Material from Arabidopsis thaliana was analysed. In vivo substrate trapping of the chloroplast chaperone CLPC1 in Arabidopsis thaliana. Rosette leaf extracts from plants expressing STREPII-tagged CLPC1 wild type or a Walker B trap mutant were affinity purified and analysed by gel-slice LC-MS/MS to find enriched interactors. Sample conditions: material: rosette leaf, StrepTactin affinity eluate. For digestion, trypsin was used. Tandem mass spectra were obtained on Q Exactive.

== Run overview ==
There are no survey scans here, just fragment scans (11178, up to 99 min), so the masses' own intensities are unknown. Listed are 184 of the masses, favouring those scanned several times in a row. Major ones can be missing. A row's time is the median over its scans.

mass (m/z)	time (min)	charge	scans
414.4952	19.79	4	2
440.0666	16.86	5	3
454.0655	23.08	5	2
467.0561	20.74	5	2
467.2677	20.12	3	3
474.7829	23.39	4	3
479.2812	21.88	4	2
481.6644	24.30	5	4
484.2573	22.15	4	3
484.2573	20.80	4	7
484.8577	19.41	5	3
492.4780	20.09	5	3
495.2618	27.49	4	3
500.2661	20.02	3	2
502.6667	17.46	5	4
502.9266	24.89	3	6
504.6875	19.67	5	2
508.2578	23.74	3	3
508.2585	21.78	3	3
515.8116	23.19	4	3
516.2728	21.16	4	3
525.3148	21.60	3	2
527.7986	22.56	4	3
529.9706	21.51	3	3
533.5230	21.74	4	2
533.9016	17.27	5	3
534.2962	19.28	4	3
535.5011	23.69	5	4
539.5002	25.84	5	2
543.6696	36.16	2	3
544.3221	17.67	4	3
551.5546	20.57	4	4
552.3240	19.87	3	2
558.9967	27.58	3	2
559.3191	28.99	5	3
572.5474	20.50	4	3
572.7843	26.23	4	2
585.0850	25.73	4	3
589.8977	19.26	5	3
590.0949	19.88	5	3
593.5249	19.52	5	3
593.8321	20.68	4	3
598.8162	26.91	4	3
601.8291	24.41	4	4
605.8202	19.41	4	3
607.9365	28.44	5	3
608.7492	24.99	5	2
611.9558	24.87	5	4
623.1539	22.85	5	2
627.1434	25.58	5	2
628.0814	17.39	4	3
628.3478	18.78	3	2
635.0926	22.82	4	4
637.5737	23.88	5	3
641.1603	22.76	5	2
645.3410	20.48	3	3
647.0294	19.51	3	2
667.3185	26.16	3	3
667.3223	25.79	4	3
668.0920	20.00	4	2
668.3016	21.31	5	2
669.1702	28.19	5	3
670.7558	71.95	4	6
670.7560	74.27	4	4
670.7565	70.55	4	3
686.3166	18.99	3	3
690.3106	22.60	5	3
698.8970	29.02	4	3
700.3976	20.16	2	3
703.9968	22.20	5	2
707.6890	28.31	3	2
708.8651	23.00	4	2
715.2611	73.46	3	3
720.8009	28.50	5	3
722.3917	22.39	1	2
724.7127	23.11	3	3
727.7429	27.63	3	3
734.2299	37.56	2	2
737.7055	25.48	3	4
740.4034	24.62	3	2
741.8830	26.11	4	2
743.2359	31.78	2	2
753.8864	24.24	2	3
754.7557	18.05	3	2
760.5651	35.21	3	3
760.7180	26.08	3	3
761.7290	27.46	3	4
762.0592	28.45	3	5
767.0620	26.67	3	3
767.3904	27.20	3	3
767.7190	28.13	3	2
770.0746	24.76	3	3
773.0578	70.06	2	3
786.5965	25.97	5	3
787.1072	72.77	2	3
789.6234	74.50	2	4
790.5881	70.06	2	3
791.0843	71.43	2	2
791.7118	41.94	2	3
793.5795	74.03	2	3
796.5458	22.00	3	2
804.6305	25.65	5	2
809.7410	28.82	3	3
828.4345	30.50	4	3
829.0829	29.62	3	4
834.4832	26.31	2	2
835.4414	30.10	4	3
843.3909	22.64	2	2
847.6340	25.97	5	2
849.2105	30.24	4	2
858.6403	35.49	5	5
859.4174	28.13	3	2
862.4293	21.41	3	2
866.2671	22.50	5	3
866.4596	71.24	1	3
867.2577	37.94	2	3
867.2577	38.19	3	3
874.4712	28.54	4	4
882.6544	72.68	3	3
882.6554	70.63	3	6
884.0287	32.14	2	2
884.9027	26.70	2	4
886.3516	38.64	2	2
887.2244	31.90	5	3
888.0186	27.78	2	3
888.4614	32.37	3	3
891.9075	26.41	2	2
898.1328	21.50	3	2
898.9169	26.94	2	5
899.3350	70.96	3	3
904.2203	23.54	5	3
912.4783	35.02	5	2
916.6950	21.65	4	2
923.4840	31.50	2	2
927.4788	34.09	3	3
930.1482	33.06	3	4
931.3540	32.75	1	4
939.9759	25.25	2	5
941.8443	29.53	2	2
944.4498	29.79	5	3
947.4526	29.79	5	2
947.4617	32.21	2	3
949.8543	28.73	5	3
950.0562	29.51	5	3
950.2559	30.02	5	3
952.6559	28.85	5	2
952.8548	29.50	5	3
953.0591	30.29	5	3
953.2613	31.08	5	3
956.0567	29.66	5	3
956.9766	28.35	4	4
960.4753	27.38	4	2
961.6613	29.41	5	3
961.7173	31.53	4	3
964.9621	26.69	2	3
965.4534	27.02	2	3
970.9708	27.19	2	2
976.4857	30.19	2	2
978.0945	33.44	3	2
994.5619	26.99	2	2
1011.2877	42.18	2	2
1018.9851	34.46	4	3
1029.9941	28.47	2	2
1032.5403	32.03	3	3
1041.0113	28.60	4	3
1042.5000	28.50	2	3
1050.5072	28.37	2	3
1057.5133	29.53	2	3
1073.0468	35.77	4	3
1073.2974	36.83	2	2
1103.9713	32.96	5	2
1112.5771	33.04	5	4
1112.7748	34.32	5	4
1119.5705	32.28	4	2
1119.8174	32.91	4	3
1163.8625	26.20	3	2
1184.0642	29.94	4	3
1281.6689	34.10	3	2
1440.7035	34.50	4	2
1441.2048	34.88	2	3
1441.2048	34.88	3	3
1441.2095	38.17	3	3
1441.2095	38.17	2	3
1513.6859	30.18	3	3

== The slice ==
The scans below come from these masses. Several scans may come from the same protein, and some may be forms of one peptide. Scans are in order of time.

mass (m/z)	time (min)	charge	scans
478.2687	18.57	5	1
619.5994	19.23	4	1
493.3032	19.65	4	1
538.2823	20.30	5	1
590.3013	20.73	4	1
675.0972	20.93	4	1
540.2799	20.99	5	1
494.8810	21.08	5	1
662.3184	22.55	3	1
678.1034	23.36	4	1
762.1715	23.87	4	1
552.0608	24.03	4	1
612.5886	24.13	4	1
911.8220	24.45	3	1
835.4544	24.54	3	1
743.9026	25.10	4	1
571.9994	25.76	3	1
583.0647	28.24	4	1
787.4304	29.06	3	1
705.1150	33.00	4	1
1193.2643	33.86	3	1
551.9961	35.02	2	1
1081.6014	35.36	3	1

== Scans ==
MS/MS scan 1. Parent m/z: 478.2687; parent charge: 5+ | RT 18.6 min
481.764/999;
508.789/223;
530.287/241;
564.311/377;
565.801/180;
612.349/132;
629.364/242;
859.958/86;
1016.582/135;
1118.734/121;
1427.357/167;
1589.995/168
What each peak is:
b8 2+ 481.764
y8 2+ 508.789
b9 2+ 530.287
y9-NH3 2+ 564.311
b10 2+ 565.801
y10 2+ 629.364
y8 1016.582
Suggested sequence: ALQHLRENPALQDEIEKKVR [0.60]; or other [0.40]

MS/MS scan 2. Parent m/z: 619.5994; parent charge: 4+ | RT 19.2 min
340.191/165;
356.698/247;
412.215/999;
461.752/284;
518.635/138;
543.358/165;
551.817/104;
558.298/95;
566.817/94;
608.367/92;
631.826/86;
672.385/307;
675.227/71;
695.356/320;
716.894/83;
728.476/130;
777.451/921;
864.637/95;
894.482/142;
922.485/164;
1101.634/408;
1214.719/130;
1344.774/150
What each peak is:
b8 2+ 412.215
b9 2+ 461.752
y15 3+ 518.635
y5 543.358
b6 558.298
b11 2+ 566.817
y13 2+ 672.385
b7 695.356
y7 728.476
y15 2+ 777.451
b9 922.485
y11 1101.634
y12 1214.719
Suggested sequence: RVGGSTHQVPIEIGSTQGKALAIR [0.90]

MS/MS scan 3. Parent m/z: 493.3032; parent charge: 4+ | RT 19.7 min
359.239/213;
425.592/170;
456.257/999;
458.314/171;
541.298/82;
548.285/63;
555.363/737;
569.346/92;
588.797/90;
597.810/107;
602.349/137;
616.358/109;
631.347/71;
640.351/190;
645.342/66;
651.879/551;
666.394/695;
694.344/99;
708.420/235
What each peak is:
y3 359.239
y4 458.314
y5 555.363
b11 2+ 616.358
b12 2+ 651.879
b13 2+ 708.420
Suggested sequence: SRPISKTKSFVALPVIAR [0.90]

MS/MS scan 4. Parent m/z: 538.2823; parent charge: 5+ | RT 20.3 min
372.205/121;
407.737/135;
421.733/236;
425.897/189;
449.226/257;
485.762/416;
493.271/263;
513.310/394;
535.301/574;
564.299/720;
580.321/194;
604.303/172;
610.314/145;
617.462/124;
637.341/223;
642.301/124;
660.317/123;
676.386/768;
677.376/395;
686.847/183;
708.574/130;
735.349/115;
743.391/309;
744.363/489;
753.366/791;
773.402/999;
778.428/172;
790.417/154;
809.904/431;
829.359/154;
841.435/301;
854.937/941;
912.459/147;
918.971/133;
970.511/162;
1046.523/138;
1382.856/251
What each peak is:
b7 2+ 421.733
y12 3+ 425.897
b4-H2O 449.226
b8 2+ 485.762
y5 493.271
b9 2+ 535.301
y6 564.299
b5 580.321
y7 677.376
y13-H2O 2+ 686.847
b6 743.391
y14-H2O 2+ 744.363
y14 2+ 753.366
y8 778.428
y15 2+ 809.904
b8 970.511
y10 1046.523
Suggested sequence: SNKHLYVQVIDDTKMHTLASASTK [0.99]

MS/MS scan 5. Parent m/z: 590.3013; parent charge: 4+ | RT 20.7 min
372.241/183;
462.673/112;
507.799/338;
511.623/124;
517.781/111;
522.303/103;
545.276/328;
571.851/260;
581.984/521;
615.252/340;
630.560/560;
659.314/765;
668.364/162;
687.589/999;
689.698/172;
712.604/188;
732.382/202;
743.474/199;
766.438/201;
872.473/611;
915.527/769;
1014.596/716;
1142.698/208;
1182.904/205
What each peak is:
y6 2+ 372.241
b8-NH3 2+ 462.673
y9 2+ 507.799
y10 2+ 571.851
y15 3+ 581.984
b5 615.252
y18 3+ 689.698
y19 3+ 732.382
y6 743.474
y13 2+ 766.438
y15 2+ 872.473
y8 915.527
y9 1014.596
y10 1142.698
Suggested sequence: YQAHDPDNQFKVGDVVRLEK [0.90]

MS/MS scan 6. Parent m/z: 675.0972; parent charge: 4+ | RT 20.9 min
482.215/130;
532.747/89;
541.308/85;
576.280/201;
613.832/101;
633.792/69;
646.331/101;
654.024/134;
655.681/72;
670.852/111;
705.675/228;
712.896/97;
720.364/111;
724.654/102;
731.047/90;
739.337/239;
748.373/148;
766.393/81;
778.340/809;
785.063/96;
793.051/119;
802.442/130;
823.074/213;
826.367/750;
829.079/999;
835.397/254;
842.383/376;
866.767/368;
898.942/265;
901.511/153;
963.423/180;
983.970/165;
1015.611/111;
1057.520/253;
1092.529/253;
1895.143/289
What each peak is:
y8 2+ 482.215
y9 2+ 532.747
y5 576.280
y11 2+ 633.792
parent-NH3 4+ 670.852
y6 739.337
y14 2+ 778.340
y7 826.367
y22 3+ 829.079
y15 2+ 842.383
y23 3+ 866.767
y16 2+ 898.942
b8 901.511
y8 963.423
y18 2+ 983.970
y19 2+ 1057.520
Suggested sequence: VLDQKFGIIKGTMTTTHSYTGDQR [0.99]

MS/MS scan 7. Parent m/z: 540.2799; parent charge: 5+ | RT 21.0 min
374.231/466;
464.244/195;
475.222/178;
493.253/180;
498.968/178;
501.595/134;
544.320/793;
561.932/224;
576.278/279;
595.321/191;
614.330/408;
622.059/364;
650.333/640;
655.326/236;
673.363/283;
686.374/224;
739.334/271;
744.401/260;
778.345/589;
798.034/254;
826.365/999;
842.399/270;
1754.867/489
Same neutral mass as scan 6, at another charge and at about the same time. Recurring here: scan 6's y5, y6, y7, y14 2+ and y15 2+.
What each peak is:
y4 475.222
y15 3+ 561.932
y5 576.278
y6 739.334
y14 2+ 778.345
y7 826.365
y15 2+ 842.399
Suggested sequence: VLDQKFGIIKGTMTTTHSYTGDQR [0.90]

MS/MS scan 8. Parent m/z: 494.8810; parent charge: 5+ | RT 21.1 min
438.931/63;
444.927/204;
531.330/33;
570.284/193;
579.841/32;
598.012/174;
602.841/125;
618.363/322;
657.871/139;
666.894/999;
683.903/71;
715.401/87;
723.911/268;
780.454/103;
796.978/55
What each peak is:
y11 3+ 444.927
b5 570.284
y10 2+ 618.363
y11 2+ 666.894
y12-NH3 2+ 715.401
y12 2+ 723.911
y13 2+ 780.454
Suggested sequence: VLQNDIDLLNPPAELEKRKHK [0.90]

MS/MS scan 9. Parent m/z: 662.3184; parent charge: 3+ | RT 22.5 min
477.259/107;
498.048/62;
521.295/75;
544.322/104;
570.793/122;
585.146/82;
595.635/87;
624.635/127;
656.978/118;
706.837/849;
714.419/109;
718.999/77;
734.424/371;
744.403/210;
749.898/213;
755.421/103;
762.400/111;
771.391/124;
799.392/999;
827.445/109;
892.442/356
What each peak is:
y8 2+ 477.259
y12 2+ 706.837
y14 2+ 799.392
y15 2+ 892.442
Suggested sequence: NSWGKSWGESGYLRMAR [0.90]

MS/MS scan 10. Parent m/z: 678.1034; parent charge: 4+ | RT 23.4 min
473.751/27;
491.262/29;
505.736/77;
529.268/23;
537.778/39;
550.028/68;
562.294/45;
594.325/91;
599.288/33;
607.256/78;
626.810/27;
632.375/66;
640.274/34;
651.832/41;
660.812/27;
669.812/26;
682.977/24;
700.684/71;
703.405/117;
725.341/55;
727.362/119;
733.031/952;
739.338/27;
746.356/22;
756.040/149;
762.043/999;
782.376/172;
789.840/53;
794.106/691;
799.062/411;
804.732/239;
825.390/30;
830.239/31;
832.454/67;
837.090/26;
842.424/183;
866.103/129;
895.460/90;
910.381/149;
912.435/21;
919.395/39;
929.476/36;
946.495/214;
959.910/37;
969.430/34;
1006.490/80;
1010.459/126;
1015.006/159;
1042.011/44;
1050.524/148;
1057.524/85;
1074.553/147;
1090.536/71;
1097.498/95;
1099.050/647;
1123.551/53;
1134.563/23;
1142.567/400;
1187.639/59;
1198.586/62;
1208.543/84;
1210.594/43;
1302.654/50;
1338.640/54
What each peak is:
y8 2+ 473.751
y9-NH3 2+ 529.268
y9 2+ 537.778
y10 2+ 594.325
y5 632.375
y11 2+ 651.832
y20 3+ 700.684
y6 703.405
y21 3+ 733.031
y22 3+ 762.043
y23 3+ 804.732
y7 832.454
y24 3+ 842.424
y25 3+ 866.103
y8-NH3 929.476
y8 946.495
y19-NH3 2+ 1006.490
y19 2+ 1015.006
y20-NH3 2+ 1042.011
y20 2+ 1050.524
y9-NH3 1057.524
y9 1074.553
y21-NH3 2+ 1090.536
y21 2+ 1099.050
y22 2+ 1142.567
y10 1187.639
y11 1302.654
Suggested sequence: IALQSPAGAARGQADDIQNEAKELSR [0.99]

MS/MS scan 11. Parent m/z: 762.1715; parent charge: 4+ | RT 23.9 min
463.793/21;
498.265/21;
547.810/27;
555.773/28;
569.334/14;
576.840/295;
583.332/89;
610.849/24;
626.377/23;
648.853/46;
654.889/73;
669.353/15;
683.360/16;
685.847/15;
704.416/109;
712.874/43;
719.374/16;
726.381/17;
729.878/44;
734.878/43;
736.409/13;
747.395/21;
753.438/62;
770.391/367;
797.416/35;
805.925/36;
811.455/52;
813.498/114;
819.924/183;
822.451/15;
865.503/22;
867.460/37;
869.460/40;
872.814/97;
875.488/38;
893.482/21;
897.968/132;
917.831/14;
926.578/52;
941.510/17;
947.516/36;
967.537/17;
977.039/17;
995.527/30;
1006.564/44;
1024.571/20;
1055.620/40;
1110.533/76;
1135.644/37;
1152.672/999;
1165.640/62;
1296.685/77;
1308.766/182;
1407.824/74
What each peak is:
y8 2+ 463.793
b10 2+ 547.810
y10 2+ 576.840
b11 2+ 583.332
y11 2+ 626.377
b12 2+ 648.853
y12 2+ 654.889
y13 2+ 704.416
b13 2+ 712.874
b14 2+ 770.391
y15 2+ 811.455
y7 813.498
b15 2+ 819.924
b16 2+ 869.460
y24 3+ 872.814
y16 2+ 875.488
b17 2+ 897.968
y8 926.578
b18 2+ 947.516
y18-H2O 2+ 967.537
y9 1055.620
y10-NH3 1135.644
y10 1152.672
b11 1165.640
b12 1296.685
y12 1308.766
y13 1407.824
Suggested sequence: GIMKPRPVSQAMQDVVGVPEIPRTQALK [0.90]

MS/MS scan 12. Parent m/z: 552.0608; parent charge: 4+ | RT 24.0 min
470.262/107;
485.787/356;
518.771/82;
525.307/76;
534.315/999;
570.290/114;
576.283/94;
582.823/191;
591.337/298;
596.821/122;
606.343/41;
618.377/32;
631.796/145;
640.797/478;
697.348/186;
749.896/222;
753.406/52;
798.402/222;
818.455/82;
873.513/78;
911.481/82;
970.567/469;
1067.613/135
Compared with scan 8, the neutral mass is about 265.15 Da lighter. The peaks in common include scan 8's b5. Moved by the same mass, divided by the ion's charge: that scan's y10 2+ to 485.787 (y8 2+ here), y11 2+ to 534.315 (y9 2+ here), y12 2+ to 591.337 (y10 2+ here).
What each peak is:
y8 2+ 485.787
y9-H2O 2+ 525.307
y9 2+ 534.315
b5 570.290
y10-NH3 2+ 582.823
y10 2+ 591.337
y13-NH3 2+ 753.406
b7 798.402
y7 873.513
b8 911.481
y8 970.567
y9 1067.613
Suggested sequence: VLQNDIDLLNPPAELEKRK [0.90]

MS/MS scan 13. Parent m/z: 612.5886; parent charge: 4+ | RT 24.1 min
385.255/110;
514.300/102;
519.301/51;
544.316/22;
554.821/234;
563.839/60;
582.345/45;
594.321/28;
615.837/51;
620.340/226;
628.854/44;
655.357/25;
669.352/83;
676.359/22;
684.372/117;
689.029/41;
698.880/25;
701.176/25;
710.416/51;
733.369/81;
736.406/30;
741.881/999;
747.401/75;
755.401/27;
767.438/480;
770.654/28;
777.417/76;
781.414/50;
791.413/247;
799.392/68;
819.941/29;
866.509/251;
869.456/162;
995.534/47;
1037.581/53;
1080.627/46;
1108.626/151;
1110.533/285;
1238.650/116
What each peak is:
y3 385.255
y4 514.300
b9 2+ 519.301
b10 2+ 554.821
y5-NH3 594.321
b11 2+ 620.340
b12 2+ 684.372
y6 710.416
b13-NH3 2+ 733.369
b13 2+ 741.881
y7 767.438
b14 2+ 791.413
y8 866.509
b16 2+ 869.456
b9 1037.581
a10 1080.627
b10 1108.626
Suggested sequence: IMKPRPVSQAMQDVVGVPEIPR [0.90]

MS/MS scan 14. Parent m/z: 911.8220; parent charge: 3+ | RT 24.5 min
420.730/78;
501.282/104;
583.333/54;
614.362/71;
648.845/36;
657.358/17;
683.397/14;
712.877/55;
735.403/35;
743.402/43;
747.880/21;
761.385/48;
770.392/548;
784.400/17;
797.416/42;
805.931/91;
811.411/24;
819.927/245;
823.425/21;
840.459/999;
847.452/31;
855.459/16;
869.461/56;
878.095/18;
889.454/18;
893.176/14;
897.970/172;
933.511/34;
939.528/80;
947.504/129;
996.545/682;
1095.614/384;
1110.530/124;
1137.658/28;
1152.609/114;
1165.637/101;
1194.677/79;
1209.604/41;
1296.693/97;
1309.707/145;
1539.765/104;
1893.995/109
Compared with scan 11, this peptide measures about 312.21 Da lighter. The peaks in common include scan 11's b12, b12 2+, b13 2+, b14 2+, b15 2+, b16 2+, b17 2+ and b18 2+. Shifted by that mass, divided by the ion's charge: scan 11's y7 to 501.282 (y4 here), y8 to 614.362 (y5 here), y9 to 743.402 (y6 here), y10 to 840.459 (y7 here), y10 2+ to 420.730 (y7 2+ here).
What each peak is:
y7 2+ 420.730
y4 501.282
b11 2+ 583.333
y5 614.362
b12 2+ 648.845
b6 683.397
b13 2+ 712.877
y6 743.402
b14-H2O 2+ 761.385
b14 2+ 770.392
b15-NH3 2+ 811.411
b15 2+ 819.927
y7-NH3 823.425
y7 840.459
b16 2+ 869.461
b17-NH3 2+ 889.454
b17 2+ 897.970
y8 939.528
b18 2+ 947.504
y9 996.545
y10 1095.614
a11 1137.658
y21 2+ 1152.609
b11 1165.637
y11 1194.677
b12 1296.693
y12 1309.707
b14 1539.765
b18 1893.995
Suggested sequence: GIMKPRPVSQAMQDVVGVPEIPRTQ [0.99]

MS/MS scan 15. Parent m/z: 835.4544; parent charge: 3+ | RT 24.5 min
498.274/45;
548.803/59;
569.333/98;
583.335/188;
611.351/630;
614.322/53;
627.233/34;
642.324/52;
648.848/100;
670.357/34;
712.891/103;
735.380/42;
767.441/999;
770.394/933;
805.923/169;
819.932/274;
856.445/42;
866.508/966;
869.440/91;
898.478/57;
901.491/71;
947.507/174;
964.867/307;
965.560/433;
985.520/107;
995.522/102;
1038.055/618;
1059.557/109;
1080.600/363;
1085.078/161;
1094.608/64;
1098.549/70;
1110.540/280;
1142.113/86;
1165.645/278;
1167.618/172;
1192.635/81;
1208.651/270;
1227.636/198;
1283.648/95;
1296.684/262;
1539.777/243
Relative to scan 13, the neutral mass is about 57.02 Da heavier. Shared peaks include that scan's y7 and y8. Moved by the same mass, divided by the ion's charge: that scan's b9 to 1094.608 (b10 here), b10 to 1165.645 (b11 here), b10 2+ to 583.335 (b11 2+ here), b11 2+ to 648.848 (b12 2+ here), b12 2+ to 712.891 (b13 2+ here).
What each peak is:
b11 2+ 583.335
y5 611.351
b12 2+ 648.848
y12 2+ 670.357
b13 2+ 712.891
y7 767.441
b14 2+ 770.394
b15 2+ 819.932
y8 866.508
b18 2+ 947.507
y9 965.560
y19 2+ 1038.055
y10 1080.600
b10 1094.608
b11 1165.645
y21 2+ 1167.618
y11 1208.651
b12 1296.684
b14 1539.777
Suggested sequence: GIMKPRPVSQAMQDVVGVPEIPR [0.90]

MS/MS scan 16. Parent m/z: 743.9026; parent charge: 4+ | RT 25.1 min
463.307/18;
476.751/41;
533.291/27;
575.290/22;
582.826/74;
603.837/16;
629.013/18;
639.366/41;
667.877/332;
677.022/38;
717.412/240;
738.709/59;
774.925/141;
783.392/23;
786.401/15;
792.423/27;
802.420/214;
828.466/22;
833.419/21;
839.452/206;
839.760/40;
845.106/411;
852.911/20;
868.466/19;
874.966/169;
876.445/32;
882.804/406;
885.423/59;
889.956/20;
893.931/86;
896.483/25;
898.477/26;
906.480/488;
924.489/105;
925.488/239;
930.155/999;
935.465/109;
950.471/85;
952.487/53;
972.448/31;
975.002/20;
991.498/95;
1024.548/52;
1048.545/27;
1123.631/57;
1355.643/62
What each peak is:
y7 2+ 476.751
y8 2+ 533.291
y9 2+ 582.826
b12-H2O 2+ 603.837
y10 2+ 639.366
y11 2+ 667.877
y12 2+ 717.412
y13 2+ 774.925
y21 3+ 802.420
y14 2+ 839.452
y22 3+ 845.106
y15 2+ 874.966
y23 3+ 882.804
y24 3+ 906.480
y16 2+ 925.488
y25 3+ 930.155
y7-NH3 935.465
y7 952.487
b10 1024.548
y8-NH3 1048.545
b11 1123.631
Suggested sequence: ALAALQGRDQVTAEDVGIVIPNC(cam)LRHR [0.99]

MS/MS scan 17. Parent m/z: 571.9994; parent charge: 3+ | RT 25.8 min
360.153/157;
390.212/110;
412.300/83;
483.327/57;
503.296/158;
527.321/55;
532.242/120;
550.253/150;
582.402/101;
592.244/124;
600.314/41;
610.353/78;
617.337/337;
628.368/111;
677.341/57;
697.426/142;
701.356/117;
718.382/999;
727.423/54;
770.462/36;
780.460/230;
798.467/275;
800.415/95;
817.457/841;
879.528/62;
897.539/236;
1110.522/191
What each peak is:
y3 390.212
b4 412.300
b5 483.327
y4 503.296
b6 582.402
y5-NH3 600.314
y5 617.337
b7 697.426
y6-NH3 701.356
y6 718.382
b8-H2O 780.460
b8 798.467
y7-NH3 800.415
y7 817.457
b9-H2O 879.528
b9 897.539
Suggested sequence: GIKLAVDTVVTNLQSR [0.99]

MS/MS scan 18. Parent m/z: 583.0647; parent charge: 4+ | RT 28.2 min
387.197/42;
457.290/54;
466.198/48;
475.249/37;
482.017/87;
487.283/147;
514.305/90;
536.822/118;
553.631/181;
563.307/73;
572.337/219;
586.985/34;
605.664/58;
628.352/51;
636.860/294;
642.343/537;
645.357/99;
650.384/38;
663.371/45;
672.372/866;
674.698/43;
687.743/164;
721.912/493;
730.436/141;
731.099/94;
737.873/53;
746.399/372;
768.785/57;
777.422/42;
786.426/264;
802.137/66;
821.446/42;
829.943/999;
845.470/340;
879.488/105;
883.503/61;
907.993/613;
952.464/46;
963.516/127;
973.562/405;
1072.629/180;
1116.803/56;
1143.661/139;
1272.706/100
What each peak is:
y4 457.290
y9 2+ 487.283
y5 514.305
y10 2+ 536.822
y16 3+ 553.631
y11 2+ 572.337
y18 3+ 605.664
y12-NH3 2+ 628.352
y12 2+ 636.860
y6 645.357
y13-H2O 2+ 663.371
y13 2+ 672.372
y14 2+ 721.912
y7 746.399
y15-H2O 2+ 777.422
y15 2+ 786.426
y16-NH3 2+ 821.446
y16 2+ 829.943
y8 845.470
y17 2+ 879.488
y18 2+ 907.993
y19-NH3 2+ 963.516
y9 973.562
y10 1072.629
y11 1143.661
y12 1272.706
Suggested sequence: AAMLQGVSEVAEAVKVTMGPKGR [0.99]

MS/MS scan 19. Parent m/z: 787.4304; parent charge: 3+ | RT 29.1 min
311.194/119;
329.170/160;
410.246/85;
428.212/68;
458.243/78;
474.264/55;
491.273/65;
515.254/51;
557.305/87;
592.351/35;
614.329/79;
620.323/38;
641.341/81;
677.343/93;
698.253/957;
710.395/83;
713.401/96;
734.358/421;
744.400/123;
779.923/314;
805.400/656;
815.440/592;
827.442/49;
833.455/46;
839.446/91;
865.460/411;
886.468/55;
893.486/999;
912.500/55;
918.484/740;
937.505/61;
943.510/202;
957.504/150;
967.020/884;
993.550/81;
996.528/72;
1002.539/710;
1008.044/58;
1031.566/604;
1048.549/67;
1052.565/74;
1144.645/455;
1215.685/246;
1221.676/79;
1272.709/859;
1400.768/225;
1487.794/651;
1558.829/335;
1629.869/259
What each peak is:
b5-H2O 410.246
y4 491.273
b6-H2O 557.305
b7-H2O 614.329
y5 620.323
y6 677.343
b8-H2O 713.401
y7 734.358
y15 2+ 744.400
y16 2+ 779.923
y8 805.400
y17 2+ 815.440
y19 2+ 893.486
y9 918.484
y20 2+ 967.020
y21 2+ 1002.539
y10 1031.566
y11 1144.645
y12 1215.685
y13 1272.709
y14 1400.768
y15 1487.794
y16 1558.829
y17 1629.869
Suggested sequence: VGTVAFGVAASQGALLLAGGEKGMR [0.99]

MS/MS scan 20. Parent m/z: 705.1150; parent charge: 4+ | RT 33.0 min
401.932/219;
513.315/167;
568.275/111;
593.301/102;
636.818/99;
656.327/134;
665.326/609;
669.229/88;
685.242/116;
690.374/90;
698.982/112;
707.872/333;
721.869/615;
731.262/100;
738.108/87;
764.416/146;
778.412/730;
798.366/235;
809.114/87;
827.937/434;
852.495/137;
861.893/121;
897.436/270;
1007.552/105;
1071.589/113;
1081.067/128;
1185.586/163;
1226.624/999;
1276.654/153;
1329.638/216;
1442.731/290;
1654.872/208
What each peak is:
b4 513.315
EKFY internal 568.275
b10 2+ 593.301
b11 2+ 636.818
b12-H2O 2+ 656.327
b12 2+ 665.326
b13 2+ 721.869
y13-H2O 2+ 764.416
b14 2+ 778.412
b15 2+ 827.937
b7 852.495
b10 1185.586
b21 2+ 1226.624
b12 1329.638
b13 1442.731
b15 1654.872
Suggested sequence: LRKDPLESMDSGILVTEKFYEVFT [0.90]

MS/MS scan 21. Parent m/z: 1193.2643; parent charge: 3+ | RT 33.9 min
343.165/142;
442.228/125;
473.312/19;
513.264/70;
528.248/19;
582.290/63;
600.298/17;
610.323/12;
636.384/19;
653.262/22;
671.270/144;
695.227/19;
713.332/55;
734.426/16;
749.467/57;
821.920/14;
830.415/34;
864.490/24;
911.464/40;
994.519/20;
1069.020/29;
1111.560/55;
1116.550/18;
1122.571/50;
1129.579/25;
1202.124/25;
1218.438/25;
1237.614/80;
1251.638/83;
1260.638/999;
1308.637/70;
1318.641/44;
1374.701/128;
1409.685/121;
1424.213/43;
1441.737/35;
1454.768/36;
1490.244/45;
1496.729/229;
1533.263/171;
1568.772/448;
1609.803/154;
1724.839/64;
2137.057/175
What each peak is:
b4 343.165
b5 442.228
y4 473.312
b6 513.264
PALMD internal 528.248
b7-H2O 582.290
b7 600.298
y5 636.384
b8-H2O 713.332
y6 749.467
b9 830.415
y7 864.490
y19 2+ 1069.020
y9 1122.571
y10 1237.614
y23-H2O 2+ 1251.638
y23 2+ 1260.638
y11 1308.637
y25 2+ 1374.701
y12 1409.685
y26 2+ 1424.213
b15 1441.737
y13 1496.729
y28 2+ 1533.263
y29 2+ 1568.772
b17 1609.803
y15 1724.839
y19 2137.057
Suggested sequence: (ac)-ASAAVASMVLDPKASPALMDLSTADEEDLYGRLK [0.99]

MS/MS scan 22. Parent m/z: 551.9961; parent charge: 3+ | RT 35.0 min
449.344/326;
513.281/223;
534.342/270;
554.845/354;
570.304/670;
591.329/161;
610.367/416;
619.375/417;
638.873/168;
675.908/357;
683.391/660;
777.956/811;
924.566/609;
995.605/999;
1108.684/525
What each peak is:
y4 513.281
y10 2+ 554.845
y5 570.304
y11-H2O 2+ 610.367
y11 2+ 619.375
y12 2+ 675.908
y6 683.391
y14 2+ 777.956
y8 924.566
y9 995.605
y10 1108.684
Suggested sequence: VGFLEIAKLIGPHFL [0.99]

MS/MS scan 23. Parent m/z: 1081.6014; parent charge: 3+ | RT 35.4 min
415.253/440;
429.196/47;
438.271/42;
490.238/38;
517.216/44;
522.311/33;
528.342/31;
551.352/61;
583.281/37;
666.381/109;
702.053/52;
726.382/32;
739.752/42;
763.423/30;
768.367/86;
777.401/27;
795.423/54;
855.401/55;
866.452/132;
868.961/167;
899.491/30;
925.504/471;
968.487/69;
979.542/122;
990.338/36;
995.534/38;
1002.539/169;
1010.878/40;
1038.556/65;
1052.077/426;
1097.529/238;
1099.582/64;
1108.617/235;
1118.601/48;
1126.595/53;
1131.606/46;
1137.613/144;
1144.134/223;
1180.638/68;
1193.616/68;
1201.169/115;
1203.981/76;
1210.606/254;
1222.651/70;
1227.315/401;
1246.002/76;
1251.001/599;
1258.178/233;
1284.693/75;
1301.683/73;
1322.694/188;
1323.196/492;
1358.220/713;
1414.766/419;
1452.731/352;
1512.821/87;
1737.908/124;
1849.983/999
What each peak is:
y4 415.253
ALDE internal 429.196
PGVIA internal 438.271
y5 528.342
PGVIAL internal 551.352
b6 583.281
b9 768.367
b10 855.401
b18 2+ 868.961
b19 2+ 925.504
b11 968.487
b21 2+ 1002.539
b22 2+ 1052.077
b12 1097.529
b23 2+ 1108.617
b24 2+ 1144.134
b13 1210.606
b26 2+ 1258.178
b27 2+ 1322.694
b27 2+ M+1 1323.196
b28 2+ 1358.220
b29 2+ 1414.766
b15 1452.731
b31 2+ 1512.821
b19 1849.983
Suggested sequence: SHISTGGGASLELLEGKVLPGVIALDEAIPVTV [0.99]

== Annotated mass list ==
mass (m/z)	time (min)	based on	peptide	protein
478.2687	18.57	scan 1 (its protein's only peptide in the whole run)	ALQHLRENPALQDEIEKKVR (uncertain)	RECA, if the peptide is right (rests on one peptide)
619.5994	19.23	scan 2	RVGGSTHQVPIEIGSTQGKALAIR	rps7-A
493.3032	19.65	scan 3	SRPISKTKSFVALPVIAR	RPS17
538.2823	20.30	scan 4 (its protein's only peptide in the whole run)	SNKHLYVQVIDDTKMHTLASASTK	RPL18 (rests on one peptide)
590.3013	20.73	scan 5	YQAHDPDNQFKVGDVVRLEK	RPS17
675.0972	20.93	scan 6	VLDQKFGIIKGTMTTTHSYTGDQR	GAPA1 (or a close relative)
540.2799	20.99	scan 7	VLDQKFGIIKGTMTTTHSYTGDQR	GAPA1 (or a close relative)
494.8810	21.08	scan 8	VLQNDIDLLNPPAELEKRKHK	RPS27A (or a close relative)
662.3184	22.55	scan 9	NSWGKSWGESGYLRMAR	RD21A
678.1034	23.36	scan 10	IALQSPAGAARGQADDIQNEAKELSR	CLPR2
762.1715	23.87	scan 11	GIMKPRPVSQAMQDVVGVPEIPRTQALK	hypothetical protein (A0A178UX40)
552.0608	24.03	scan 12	VLQNDIDLLNPPAELEKRK	RPS27A (or a close relative)
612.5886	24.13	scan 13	IMKPRPVSQAMQDVVGVPEIPR	hypothetical protein (A0A178UX40)
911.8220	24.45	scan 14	GIMKPRPVSQAMQDVVGVPEIPRTQ	hypothetical protein (A0A178UX40)
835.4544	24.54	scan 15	GIMKPRPVSQAMQDVVGVPEIPR	hypothetical protein (A0A178UX40)
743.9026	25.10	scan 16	ALAALQGRDQVTAEDVGIVIPNC(cam)LRHR	CHLI2
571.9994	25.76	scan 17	GIKLAVDTVVTNLQSR	At2g33210
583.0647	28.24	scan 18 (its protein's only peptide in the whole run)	AAMLQGVSEVAEAVKVTMGPKGR	At3g13860 (rests on one peptide)
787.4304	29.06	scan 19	VGTVAFGVAASQGALLLAGGEKGMR	CLPP6
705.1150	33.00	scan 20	LRKDPLESMDSGILVTEKFYEVFT	CHLI2
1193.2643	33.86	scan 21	(ac)-ASAAVASMVLDPKASPALMDLSTADEEDLYGRLK	RPT3
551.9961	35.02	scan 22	VGFLEIAKLIGPHFL	hypothetical protein (A0A178UX40)
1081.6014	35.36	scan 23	SHISTGGGASLELLEGKVLPGVIALDEAIPVTV	PGK1

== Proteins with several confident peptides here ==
- Scans 3 and 5: 2 peptides of Small ribosomal subunit protein uS17c (RPS17, P16180). These scans cover residues 89-126 of its 149 residues.
- Scans 8 and 12: 2 peptides of Small ribosomal subunit protein eS27z (RPS27A, O64650). These scans cover residues 2-22 of its 84 residues. Each could also come from a close relative.
- Scans 11, 13, 14, 15 and 22: 5 peptides of hypothetical protein (At4g34290, A0A178UX40). These scans cover residues 67-94 and 130-144 of its 144 residues.
- Scans 16 and 20: 2 peptides of Magnesium-chelatase subunit ChlI-2, chloroplastic (CHLI2, Q5XF33). These scans cover residues 368-418 of its 418 residues.